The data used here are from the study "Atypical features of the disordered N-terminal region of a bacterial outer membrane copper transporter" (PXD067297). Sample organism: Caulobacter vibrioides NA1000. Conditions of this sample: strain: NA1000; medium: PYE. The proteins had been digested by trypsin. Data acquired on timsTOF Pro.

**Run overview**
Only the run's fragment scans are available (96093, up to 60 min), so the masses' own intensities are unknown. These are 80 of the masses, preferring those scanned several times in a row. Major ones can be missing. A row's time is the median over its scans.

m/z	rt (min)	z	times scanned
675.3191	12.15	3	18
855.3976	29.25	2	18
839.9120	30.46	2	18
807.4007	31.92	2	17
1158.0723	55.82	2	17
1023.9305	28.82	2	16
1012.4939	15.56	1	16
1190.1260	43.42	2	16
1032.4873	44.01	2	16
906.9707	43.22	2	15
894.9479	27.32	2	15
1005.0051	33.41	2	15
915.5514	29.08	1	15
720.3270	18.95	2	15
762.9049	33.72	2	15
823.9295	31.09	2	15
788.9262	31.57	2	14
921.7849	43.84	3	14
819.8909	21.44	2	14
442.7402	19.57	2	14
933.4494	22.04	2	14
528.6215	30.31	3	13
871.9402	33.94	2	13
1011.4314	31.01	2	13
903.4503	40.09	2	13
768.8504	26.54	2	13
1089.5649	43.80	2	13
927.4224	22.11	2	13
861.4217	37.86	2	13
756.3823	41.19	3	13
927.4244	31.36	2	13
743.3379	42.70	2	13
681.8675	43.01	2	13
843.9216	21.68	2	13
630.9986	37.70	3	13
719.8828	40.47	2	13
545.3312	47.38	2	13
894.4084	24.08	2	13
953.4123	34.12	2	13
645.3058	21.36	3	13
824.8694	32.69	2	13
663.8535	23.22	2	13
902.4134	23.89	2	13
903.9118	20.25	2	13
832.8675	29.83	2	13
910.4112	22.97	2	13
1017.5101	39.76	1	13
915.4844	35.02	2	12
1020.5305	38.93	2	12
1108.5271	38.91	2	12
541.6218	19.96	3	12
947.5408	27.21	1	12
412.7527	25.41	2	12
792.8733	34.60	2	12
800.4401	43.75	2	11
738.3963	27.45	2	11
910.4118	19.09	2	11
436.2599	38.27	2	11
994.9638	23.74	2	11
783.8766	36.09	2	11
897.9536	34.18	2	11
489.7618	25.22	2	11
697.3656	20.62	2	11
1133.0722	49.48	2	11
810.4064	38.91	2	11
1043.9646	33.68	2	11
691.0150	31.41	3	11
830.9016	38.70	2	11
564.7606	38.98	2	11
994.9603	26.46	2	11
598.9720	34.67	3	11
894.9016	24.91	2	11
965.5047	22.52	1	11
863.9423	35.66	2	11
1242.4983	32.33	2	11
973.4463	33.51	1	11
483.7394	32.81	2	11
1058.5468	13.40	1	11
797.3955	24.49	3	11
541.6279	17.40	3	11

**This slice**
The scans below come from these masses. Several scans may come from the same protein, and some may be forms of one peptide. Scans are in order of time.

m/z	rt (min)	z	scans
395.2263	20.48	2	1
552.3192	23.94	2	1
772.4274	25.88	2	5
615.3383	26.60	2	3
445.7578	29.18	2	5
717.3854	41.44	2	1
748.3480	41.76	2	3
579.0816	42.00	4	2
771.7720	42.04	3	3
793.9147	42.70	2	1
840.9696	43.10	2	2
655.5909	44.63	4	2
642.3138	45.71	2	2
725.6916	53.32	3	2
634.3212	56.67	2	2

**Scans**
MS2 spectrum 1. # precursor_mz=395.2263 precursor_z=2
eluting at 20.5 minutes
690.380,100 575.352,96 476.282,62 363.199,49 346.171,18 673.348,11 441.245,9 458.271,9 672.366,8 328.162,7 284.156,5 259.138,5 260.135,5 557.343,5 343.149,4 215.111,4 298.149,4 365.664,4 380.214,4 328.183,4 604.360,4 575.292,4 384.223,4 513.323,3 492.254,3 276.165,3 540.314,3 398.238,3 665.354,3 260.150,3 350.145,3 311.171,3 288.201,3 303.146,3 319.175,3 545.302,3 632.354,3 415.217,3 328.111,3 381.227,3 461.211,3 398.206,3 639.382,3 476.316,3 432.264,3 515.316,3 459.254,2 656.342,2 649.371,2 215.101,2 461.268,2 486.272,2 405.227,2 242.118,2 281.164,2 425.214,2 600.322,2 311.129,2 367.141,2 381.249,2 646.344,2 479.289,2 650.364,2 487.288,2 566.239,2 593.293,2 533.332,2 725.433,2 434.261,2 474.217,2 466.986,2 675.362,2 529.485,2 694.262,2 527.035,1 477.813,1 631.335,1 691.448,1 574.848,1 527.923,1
Fragment annotation: 276.165 = y2; 363.199 = y3; 476.282 = y4; 575.352 = y5; 690.380 = y6; 215.101 = b2; 259.138 = y2-NH3; 346.171 = y3-NH3; 458.271 = y4-H2O; 459.254 = y4-NH3; 557.343 = y5-H2O; 672.366 = y6-H2O; 673.348 = y6-NH3; 415.217 = int DVLS
Sequences that fit:
1) VDVLSTR	high

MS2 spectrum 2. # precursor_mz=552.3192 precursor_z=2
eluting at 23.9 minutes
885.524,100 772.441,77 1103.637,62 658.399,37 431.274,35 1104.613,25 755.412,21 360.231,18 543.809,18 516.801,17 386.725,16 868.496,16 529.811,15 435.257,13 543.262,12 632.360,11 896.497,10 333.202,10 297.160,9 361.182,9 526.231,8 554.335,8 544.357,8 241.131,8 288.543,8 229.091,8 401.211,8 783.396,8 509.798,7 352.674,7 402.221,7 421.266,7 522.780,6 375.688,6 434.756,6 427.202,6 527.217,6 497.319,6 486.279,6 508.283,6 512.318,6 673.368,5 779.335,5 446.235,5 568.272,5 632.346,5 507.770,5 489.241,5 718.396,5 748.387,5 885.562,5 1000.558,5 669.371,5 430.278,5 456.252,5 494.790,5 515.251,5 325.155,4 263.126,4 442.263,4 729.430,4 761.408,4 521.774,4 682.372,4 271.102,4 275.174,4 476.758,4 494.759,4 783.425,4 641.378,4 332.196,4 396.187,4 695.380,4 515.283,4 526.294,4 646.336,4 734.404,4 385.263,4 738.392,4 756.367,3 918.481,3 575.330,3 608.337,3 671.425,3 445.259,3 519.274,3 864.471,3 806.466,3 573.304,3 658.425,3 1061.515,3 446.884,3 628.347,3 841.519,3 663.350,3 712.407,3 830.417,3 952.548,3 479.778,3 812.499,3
Fragment annotation: 360.231 = y2; 431.274 = y3; 544.357 = y4; 658.399 = y5; 772.441 = y6; 386.725 = y6^2; 885.524 = y7; 516.801 = y8^2; 332.196 = b3; 446.235 = b4; 673.368 = b6; 641.378 = y5-NH3; 755.412 = y6-NH3; 868.496 = y7-NH3; 434.756 = y7-NH3^2; 508.283 = y8-NH3^2; 543.262 = b5-NH3; 543.809 = parent-NH3^2; 1103.637 = parent; 229.091 = int NN
Sequences that fit:
1) AFLNNIAK[Carbamidomethyl]R	medium

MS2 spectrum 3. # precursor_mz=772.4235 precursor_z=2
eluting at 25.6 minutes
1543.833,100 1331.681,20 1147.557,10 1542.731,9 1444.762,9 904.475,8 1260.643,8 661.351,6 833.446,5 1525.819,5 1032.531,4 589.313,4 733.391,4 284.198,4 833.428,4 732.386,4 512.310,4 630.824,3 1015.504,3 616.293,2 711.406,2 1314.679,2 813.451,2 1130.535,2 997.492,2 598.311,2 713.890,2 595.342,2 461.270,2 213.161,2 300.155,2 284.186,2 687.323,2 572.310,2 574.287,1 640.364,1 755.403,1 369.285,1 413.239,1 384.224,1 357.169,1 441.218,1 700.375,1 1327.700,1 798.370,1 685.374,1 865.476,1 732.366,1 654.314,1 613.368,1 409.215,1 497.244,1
Fragment annotation: 461.270 = y4; 661.351 = y6; 732.386 = y7; 833.428 = y8; 904.475 = y9; 1032.531 = y10; 1147.557 = y11; 574.287 = y11^2; 1260.643 = y12; 630.824 = y12^2; 1331.681 = y13; 1444.762 = y14; 213.161 = b2; 284.198 = b3; 512.310 = b5; 640.364 = b6; 711.406 = b7; 572.310 = y5-H2O; 1015.504 = y10-NH3; 1130.535 = y11-NH3; 713.890 = y14-H2O^2; 865.476 = b9-H2O; 1543.833 = parent; 300.155 = int ALD; 413.239 = int LALD
Sequences that fit:
1) VLALDQATAAEKDAK	high

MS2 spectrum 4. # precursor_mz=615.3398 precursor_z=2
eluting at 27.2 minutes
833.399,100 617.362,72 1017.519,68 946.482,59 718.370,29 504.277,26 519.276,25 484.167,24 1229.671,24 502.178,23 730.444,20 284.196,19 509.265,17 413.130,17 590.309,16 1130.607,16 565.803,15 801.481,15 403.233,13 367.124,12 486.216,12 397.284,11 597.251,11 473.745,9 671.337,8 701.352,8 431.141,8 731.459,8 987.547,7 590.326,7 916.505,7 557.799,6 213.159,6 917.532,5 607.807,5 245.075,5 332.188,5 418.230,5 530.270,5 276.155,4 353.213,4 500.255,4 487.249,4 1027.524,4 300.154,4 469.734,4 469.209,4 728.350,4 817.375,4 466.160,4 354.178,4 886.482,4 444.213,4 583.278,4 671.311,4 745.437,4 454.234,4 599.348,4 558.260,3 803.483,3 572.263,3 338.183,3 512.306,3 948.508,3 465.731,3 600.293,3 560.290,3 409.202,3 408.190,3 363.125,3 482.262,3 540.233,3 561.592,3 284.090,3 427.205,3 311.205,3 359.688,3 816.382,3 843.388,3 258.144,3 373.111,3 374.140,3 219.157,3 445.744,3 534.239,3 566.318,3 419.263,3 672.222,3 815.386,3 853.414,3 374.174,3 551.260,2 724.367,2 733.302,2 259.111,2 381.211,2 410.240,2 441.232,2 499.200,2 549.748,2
Against scan 3, this peptide measures about 314.17 Da lighter. Shared peaks include that scan's b2, b3 and b5. Moved by the same mass: that scan's y7 to 418.230 (y4 here), y9 to 590.309 (y6 here), y10 to 718.370 (y7 here), y11 to 833.399 (y8 here), y12 to 946.482 (y9 here).
Fragment annotation: 276.155 = y2; 418.230 = y4; 519.276 = y5; 590.309 = y6; 718.370 = y7; 359.688 = y7^2; 833.399 = y8; 946.482 = y9; 473.745 = y9^2; 1017.519 = y10; 509.265 = y10^2; 1130.607 = y11; 565.803 = y11^2; 213.159 = b2; 284.196 = b3; 397.284 = b4; 512.306 = b5; 258.144 = y2-H2O; 701.352 = y7-NH3; 815.386 = y8-H2O; 816.382 = y8-NH3; 500.255 = y10-H2O^2; 1229.671 = parent; 300.154 = int ALD
Sequences that fit:
1) VLALDQATAAEK	high
Probable second peptide in the scan: EDADAILTANAK [z=2] - 245.075 = b2; 431.141 = b4; 502.178 = b5; 504.277 = y5; 617.362 = y6; 730.444 = y7; 801.481 = y8; 916.505 = y9; 987.547 = y10

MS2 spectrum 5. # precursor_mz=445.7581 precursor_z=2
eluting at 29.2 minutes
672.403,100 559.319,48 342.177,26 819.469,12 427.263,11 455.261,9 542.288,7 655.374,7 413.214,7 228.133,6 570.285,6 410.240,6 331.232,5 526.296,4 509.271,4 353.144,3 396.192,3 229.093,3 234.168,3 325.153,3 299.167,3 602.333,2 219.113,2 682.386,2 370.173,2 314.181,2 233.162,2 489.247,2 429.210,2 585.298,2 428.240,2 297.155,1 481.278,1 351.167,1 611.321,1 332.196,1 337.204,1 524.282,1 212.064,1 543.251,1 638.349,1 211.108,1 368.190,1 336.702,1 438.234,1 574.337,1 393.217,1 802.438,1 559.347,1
Fragment annotation: 331.232 = y3; 559.319 = y5; 672.403 = y6; 336.702 = y6^2; 819.469 = y7; 410.240 = y7^2; 219.113 = b2; 332.196 = b3; 427.263 = y4-H2O; 542.288 = y5-NH3; 655.374 = y6-NH3; 802.438 = y7-NH3; 429.210 = b4-NH3; 543.251 = b5-NH3; 228.133 = int LN; 229.093 = int NN; 342.177 = int LNN; 413.214 = int NNIA; 455.261 = int LNNI; 489.247 = int FLNN
Sequences that fit:
1) AFLNNIAK	high

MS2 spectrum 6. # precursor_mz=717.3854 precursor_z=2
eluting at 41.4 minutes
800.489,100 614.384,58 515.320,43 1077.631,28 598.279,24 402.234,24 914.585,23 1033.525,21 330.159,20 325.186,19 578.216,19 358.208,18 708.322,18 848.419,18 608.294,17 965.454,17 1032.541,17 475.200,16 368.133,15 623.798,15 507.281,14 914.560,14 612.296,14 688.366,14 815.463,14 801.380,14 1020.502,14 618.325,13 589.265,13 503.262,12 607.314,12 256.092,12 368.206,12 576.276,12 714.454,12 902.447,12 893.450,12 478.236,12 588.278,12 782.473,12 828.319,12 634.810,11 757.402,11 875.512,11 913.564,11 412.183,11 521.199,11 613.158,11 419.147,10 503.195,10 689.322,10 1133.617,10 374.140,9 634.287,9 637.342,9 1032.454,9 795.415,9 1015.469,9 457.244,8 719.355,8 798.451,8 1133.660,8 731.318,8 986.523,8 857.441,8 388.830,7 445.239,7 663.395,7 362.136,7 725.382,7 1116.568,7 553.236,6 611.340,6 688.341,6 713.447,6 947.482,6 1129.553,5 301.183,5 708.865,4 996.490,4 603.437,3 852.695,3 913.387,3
Fragment annotation: 301.183 = y3; 402.234 = y4; 515.320 = y5; 614.384 = y6; 713.447 = y7; 800.489 = y8; 913.564 = y9; 1133.660 = y11; 521.199 = b6; 634.287 = b7; 1032.541 = b11; 782.473 = y8-H2O; 503.195 = b6-H2O; 708.865 = parent-NH3^2
Sequences that fit:
1) GGEGGYLSVVLTPGK	high

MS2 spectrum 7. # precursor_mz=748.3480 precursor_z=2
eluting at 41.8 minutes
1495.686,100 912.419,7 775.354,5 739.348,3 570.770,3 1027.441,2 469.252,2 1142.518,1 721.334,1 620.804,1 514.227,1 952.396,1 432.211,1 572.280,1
Fragment annotation: 775.354 = y7; 912.419 = y8; 1027.441 = y9; 514.227 = y9^2; 570.770 = y10^2; 469.252 = b4; 721.334 = b6; 739.348 = parent-H2O^2; 1495.686 = parent
Sequences that fit:
1) C[Pyro-carbamidomethyl]LVLDHDDLDAAR	low

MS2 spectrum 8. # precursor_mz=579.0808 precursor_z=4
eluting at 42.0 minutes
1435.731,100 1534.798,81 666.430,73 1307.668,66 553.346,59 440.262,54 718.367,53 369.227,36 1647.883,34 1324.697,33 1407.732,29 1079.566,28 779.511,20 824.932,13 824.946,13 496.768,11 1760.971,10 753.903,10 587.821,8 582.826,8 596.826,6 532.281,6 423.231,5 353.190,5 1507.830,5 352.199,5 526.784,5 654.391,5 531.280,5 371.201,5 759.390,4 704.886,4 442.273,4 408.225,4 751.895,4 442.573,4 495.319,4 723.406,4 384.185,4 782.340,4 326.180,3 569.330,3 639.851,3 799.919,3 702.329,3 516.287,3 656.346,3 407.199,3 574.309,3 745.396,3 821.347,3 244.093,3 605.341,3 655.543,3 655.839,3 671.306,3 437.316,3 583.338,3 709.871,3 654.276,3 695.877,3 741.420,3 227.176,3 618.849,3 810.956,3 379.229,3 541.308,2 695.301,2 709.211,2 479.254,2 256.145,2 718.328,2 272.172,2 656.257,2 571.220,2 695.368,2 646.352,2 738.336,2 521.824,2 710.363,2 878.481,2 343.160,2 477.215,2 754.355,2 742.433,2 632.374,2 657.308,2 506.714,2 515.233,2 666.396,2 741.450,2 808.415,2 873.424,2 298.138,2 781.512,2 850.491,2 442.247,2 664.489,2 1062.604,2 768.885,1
Fragment annotation: 272.172 = y2; 369.227 = y3; 440.262 = y4; 553.346 = y5; 666.430 = y6; 779.511 = y7; 371.201 = b3; 442.247 = b4; 541.308 = b5; 654.391 = b6; 741.420 = b7; 878.481 = b8; 496.768 = b9^2; 1079.566 = b10; 596.826 = b11^2; 1307.668 = b12; 1435.731 = b13; 718.367 = b13^2; 479.254 = b13^3; 1534.798 = b14; 1647.883 = b15; 1760.971 = b16; 352.199 = y3-NH3; 423.231 = y4-NH3; 495.319 = y9-NH3^2; 353.190 = b3-H2O; 723.406 = b7-H2O; 531.280 = b10-H2O^2; 587.821 = b11-H2O^2; 759.390 = b14-NH3^2; 850.491 = a8; 1407.732 = a13; 227.176 = int IL; 244.093 = int DQ; 343.160 = int DQV
Sequences that fit:
1) RVDAVISHNSIDQVILIAPPR	high

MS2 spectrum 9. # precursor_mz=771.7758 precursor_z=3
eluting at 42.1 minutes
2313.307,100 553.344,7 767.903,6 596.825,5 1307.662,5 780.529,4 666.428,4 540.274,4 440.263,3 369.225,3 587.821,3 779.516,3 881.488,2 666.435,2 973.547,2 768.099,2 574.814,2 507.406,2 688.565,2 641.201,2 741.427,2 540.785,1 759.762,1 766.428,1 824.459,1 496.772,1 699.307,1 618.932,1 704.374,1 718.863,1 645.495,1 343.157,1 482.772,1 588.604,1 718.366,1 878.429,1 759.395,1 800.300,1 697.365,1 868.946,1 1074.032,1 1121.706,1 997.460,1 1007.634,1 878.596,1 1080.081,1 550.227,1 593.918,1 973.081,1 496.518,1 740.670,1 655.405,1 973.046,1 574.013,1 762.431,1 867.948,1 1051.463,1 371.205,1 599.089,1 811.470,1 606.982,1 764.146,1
Same neutral mass as scan 8, at another charge and at about the same time. Recurring here: that scan's b11^2, b12, b13^2, y3, y4, y5, y6 and y7.
Fragment annotation: 369.225 = y3; 440.263 = y4; 553.344 = y5; 666.428 = y6; 779.516 = y7; 878.596 = y8; 371.205 = b3; 741.427 = b7; 496.772 = b9^2; 540.274 = b10^2; 596.825 = b11^2; 1307.662 = b12; 718.366 = b13^2; 767.903 = b14^2; 824.459 = b15^2; 973.046 = b18^2; 587.821 = b11-H2O^2; 759.395 = b14-NH3^2; 2313.307 = parent; 718.863 = b13^2 M+1; 973.547 = b18^2 M+1
Sequences that fit:
1) RVDAVISHNSIDQVILIAPPR	high

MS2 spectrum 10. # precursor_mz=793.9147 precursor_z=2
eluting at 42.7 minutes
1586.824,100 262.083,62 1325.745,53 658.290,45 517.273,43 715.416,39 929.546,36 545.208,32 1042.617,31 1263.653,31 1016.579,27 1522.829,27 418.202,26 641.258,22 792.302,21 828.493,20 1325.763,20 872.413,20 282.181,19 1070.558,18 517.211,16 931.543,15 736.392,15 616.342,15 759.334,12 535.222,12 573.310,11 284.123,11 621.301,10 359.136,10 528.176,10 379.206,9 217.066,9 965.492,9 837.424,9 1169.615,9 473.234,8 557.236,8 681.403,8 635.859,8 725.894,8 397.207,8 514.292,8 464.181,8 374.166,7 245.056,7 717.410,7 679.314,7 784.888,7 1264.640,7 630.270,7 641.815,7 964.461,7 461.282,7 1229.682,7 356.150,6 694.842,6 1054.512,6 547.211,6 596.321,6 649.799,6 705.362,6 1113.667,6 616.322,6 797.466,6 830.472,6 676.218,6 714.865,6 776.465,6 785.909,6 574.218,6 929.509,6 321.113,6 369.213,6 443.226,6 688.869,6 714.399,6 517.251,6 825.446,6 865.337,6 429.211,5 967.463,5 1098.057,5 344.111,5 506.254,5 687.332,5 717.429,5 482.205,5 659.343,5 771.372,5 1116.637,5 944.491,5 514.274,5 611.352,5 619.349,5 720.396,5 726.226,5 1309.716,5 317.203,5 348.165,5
Fragment annotation: 418.202 = y4; 517.273 = y5; 616.342 = y6; 715.416 = y7; 828.493 = y8; 929.546 = y9; 1042.617 = y10; 1113.667 = y11; 1325.745 = y13; 720.396 = y14^2; 262.083 = b2; 359.136 = b3; 545.208 = b5; 658.290 = b6; 759.334 = b7; 872.413 = b8; 1070.558 = b10; 1169.615 = b11; 245.056 = b2-NH3; 528.176 = b5-NH3; 641.258 = b6-NH3; 517.211 = a5; 1586.824 = parent; 284.123 = int PDA; 397.207 = int PDAI
Sequences that fit:
1) M[Oxidation]NPDAITLVVVADGR	high

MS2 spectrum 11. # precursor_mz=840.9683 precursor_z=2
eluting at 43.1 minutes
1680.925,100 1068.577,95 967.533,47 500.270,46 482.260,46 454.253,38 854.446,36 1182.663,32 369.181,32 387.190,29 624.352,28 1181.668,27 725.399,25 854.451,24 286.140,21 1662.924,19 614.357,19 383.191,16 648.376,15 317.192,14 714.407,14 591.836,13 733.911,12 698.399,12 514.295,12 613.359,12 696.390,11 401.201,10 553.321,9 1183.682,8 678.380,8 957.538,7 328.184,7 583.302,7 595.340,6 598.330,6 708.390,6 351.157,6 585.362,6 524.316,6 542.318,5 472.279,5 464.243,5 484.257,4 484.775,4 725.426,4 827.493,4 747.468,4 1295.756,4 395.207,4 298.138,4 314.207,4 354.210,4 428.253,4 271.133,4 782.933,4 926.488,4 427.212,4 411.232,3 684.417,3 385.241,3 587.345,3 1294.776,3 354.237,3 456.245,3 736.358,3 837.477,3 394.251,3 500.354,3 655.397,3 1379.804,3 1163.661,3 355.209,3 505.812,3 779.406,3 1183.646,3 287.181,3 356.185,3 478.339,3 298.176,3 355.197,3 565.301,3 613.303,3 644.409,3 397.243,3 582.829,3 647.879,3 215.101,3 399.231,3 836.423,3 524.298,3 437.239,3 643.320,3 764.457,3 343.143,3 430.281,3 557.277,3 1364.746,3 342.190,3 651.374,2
Fragment annotation: 317.192 = y3; 454.253 = y4; 553.321 = y5; 624.352 = y6; 725.399 = y7; 854.446 = y8; 967.533 = y9; 1068.577 = y10; 1181.668 = y11; 647.879 = y12^2; 698.399 = y13^2; 733.911 = y14^2; 215.101 = b2; 286.140 = b3; 387.190 = b4; 500.270 = b5; 613.359 = b6; 714.407 = b7; 827.493 = b8; 1364.746 = b13; 708.390 = y7-NH3; 836.423 = y8-H2O; 1163.661 = y11-H2O; 582.829 = y11-NH3^2; 782.933 = y15-NH3^2; 369.181 = b4-H2O; 482.260 = b5-H2O; 595.340 = b6-H2O; 696.390 = b7-H2O; 472.279 = a5; 585.362 = a6; 1680.925 = parent; 401.201 = int DATI; 1182.663 = y11 M+1
Sequences that fit:
1) VDATIITLETAVHAAR	high

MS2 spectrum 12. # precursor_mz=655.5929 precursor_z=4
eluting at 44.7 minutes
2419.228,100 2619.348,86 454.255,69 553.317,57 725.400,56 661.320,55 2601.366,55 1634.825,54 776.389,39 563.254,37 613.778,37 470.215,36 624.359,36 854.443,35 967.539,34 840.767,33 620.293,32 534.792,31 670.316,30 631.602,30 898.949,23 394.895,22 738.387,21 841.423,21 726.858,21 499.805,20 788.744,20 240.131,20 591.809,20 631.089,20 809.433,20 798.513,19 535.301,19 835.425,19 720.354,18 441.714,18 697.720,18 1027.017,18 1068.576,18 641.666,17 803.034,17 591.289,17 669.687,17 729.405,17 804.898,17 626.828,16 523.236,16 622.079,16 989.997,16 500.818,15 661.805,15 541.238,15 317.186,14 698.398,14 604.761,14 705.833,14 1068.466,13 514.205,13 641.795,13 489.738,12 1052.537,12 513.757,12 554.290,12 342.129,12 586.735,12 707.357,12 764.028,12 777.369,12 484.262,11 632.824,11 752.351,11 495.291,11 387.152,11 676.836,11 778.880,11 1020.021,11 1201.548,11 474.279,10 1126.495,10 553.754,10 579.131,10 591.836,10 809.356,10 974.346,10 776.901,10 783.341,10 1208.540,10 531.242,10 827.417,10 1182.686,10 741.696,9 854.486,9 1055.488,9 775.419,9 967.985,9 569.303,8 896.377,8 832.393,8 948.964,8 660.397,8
Relative to scan 11, the neutral mass is about 938.42 Da heavier. The peaks in common include scan 11's y4, y5, y6, y7, y8, y9, y10 and y13^2.
Fragment annotation: 454.255 = y4; 553.317 = y5; 624.359 = y6; 725.400 = y7; 854.443 = y8; 967.539 = y9; 484.262 = y9^2; 1068.576 = y10; 534.792 = y10^2; 698.398 = y13^2; 2419.228 = y23; 840.767 = y24^3; 531.242 = b6; 783.341 = b8; 470.215 = b9^2; 776.389 = b15^2; 240.131 = b3-H2O; 1634.825 = b16-H2O; 989.997 = b19-NH3^2; 2619.348 = parent
Sequences that fit:
1) VTGSDAHDRVDATIITLETAVHAAR	high

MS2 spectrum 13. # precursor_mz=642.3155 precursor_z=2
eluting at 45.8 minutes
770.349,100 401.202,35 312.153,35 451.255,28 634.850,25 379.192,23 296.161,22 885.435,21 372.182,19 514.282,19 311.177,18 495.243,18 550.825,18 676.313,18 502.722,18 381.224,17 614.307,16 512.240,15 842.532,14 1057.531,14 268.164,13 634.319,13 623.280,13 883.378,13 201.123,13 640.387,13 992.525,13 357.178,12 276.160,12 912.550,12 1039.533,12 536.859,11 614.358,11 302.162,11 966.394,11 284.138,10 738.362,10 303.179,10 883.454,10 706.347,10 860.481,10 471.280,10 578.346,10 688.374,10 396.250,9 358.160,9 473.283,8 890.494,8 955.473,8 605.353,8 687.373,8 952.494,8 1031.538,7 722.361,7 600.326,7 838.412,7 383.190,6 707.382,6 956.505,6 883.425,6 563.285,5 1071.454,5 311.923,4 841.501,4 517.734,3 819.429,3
Fragment annotation: 623.280 = y5; 770.349 = y6; 883.425 = y7; 401.202 = b4; 514.282 = b5; 706.347 = y6-CH4SO; 819.429 = y7-CH4SO; 312.153 = b3-H2O; 383.190 = b4-H2O; 201.123 = a2
Sequences that fit:
1) DLTALFETM[Oxidation]AR	fairly high

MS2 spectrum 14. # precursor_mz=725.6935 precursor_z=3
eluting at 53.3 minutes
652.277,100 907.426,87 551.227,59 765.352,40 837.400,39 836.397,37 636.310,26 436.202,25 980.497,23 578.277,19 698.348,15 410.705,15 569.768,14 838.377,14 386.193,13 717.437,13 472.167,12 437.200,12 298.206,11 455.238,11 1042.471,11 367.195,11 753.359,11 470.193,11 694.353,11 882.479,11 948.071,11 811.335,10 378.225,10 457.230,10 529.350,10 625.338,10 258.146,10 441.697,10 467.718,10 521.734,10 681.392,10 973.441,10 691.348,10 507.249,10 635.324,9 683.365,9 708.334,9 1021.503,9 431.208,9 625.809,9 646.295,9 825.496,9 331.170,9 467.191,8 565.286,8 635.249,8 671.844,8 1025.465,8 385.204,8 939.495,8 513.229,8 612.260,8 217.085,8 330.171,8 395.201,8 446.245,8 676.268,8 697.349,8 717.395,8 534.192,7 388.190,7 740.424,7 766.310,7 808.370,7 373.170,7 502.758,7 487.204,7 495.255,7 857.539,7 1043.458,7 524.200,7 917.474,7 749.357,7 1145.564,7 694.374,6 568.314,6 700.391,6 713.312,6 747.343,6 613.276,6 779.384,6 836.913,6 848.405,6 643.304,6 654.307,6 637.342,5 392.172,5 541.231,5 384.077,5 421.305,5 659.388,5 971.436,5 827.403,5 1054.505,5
Fragment annotation: 436.202 = y3; 551.227 = y4; 652.277 = y5; 765.352 = y6; 836.397 = y7; 907.426 = y8; 217.085 = b2; 330.171 = b3; 431.208 = b4; 643.304 = b6; 971.436 = b9; 1042.471 = b10; 534.192 = y4-NH3; 635.249 = y5-NH3; 747.343 = y6-H2O; 694.353 = y13-NH3^2; 753.359 = b7-H2O; 1025.465 = b10-NH3; 470.193 = int PDQE; 541.231 = int PDQEA; 837.400 = y7 M+1
Sequences that fit:
1) TDLTPDQEAALLAALTDTC[Carbamidomethyl]R	high

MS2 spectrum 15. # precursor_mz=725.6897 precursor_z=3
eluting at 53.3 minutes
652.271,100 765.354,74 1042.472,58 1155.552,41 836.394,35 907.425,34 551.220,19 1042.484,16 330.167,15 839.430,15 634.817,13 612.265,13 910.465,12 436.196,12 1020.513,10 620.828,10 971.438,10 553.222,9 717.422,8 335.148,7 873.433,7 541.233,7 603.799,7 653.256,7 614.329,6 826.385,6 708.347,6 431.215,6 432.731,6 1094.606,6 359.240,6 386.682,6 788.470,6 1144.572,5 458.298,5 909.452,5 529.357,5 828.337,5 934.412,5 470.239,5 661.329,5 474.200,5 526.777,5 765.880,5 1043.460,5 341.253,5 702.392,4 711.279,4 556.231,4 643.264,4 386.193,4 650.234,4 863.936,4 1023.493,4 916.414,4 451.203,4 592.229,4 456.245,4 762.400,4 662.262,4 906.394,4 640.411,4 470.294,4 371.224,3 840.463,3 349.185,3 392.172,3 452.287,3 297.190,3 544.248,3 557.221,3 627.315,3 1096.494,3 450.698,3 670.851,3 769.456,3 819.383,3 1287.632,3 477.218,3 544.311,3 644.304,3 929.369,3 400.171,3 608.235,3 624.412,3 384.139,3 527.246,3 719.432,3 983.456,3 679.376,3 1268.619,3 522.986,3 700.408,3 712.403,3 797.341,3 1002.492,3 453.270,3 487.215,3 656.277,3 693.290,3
Same precursor as scan 14 and at about the same time. Shared peaks include that scan's b9, b10, y3, y4, y5, y6, y7 and y8.
Fragment annotation: 335.148 = y2; 436.196 = y3; 551.220 = y4; 652.271 = y5; 765.354 = y6; 836.394 = y7; 907.425 = y8; 1020.513 = y9; 330.167 = b3; 431.215 = b4; 971.438 = b9; 1042.472 = b10; 1155.552 = b11; 1268.619 = b12; 1002.492 = y9-H2O; 863.936 = y16-H2O^2; 612.265 = int PDQEAA
Sequences that fit:
1) TDLTPDQEAALLAALTDTC[Carbamidomethyl]R	high

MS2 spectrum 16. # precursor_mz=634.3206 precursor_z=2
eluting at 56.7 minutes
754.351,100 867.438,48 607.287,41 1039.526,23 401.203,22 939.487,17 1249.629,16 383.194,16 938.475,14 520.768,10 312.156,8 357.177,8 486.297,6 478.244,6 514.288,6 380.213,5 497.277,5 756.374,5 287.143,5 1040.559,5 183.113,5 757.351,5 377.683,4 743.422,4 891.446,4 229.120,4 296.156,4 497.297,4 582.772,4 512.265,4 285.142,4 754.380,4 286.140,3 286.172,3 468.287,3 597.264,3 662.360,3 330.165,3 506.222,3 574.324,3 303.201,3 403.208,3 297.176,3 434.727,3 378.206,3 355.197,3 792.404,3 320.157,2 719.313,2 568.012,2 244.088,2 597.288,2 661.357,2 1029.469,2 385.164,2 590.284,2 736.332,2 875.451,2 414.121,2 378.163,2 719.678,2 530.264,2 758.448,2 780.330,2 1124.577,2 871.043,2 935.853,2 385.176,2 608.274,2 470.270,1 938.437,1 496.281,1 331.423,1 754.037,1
Compared with scan 13, the neutral mass is about 15.99 Da lighter. Recurring here: scan 13's b4 and b5. Shifted by that mass: scan 13's y5 to 607.287, y6 to 754.351, y7 to 867.438.
Fragment annotation: 478.244 = y4; 607.287 = y5; 754.351 = y6; 377.683 = y6^2; 867.438 = y7; 938.475 = y8; 1039.526 = y9; 229.120 = b2; 330.165 = b3; 401.203 = b4; 514.288 = b5; 661.357 = b6; 891.446 = b8; 312.156 = b3-H2O; 383.194 = b4-H2O; 496.281 = b5-H2O; 378.163 = int FET
Sequences that fit:
1) DLTALFETMAR	high

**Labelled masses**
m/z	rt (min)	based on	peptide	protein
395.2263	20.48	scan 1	VDVLSTR	cpaB
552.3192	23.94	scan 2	AFLNNIAK[Carbamidomethyl]R (uncertain)	Host cell attachment protein (A0A0H3CAZ2), if the peptide is right
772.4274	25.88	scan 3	VLALDQATAAEKDAK	cpaB
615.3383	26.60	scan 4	VLALDQATAAEK	cpaB
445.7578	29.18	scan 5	AFLNNIAK	Host cell attachment protein (A0A0H3CAZ2)
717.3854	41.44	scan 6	GGEGGYLSVVLTPGK	cpaB
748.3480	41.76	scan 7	C[Pyro-carbamidomethyl]LVLDHDDLDAAR (only a guess)	YbjN domain-containing protein (A0A0H3C5S4), if the peptide is right
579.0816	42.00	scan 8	RVDAVISHNSIDQVILIAPPR	Host cell attachment protein (A0A0H3CAZ2)
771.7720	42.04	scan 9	RVDAVISHNSIDQVILIAPPR	Host cell attachment protein (A0A0H3CAZ2)
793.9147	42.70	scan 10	M[Oxidation]NPDAITLVVVADGR	Host cell attachment protein (A0A0H3CAZ2)
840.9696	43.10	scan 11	VDATIITLETAVHAAR	Host cell attachment protein (A0A0H3CAZ2)
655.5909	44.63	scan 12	VTGSDAHDRVDATIITLETAVHAAR	Host cell attachment protein (A0A0H3CAZ2)
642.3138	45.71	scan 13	DLTALFETM[Oxidation]AR	YbjN domain-containing protein (A0A0H3C5S4)
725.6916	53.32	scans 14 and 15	TDLTPDQEAALLAALTDTC[Carbamidomethyl]R	YbjN domain-containing protein (A0A0H3C5S4)
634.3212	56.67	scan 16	DLTALFETMAR	YbjN domain-containing protein (A0A0H3C5S4)

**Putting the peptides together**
- Scans 1, 3, 4 and 6: 4 peptides of Pilus assembly protein CpaB (cpaB, A0A0H3CC71). These scans cover residues 146-160, 183-189 and 213-227 of its 297 residues.
- Scans 5, 8, 9, 10, 11 and 12: 5 peptides of Host cell attachment protein (CCNA_02604, A0A0H3CAZ2). These scans cover residues 1-15, 64-92 and 109-133 of its 138 residues. Scan 2 may belong here too.
- Scans 13, 14, 15 and 16: 2 peptides of YbjN domain-containing protein (CCNA_00867, A0A0H3C5S4). These scans cover residues 4-23 and 74-84 of its 162 residues. Scan 7 may belong here too.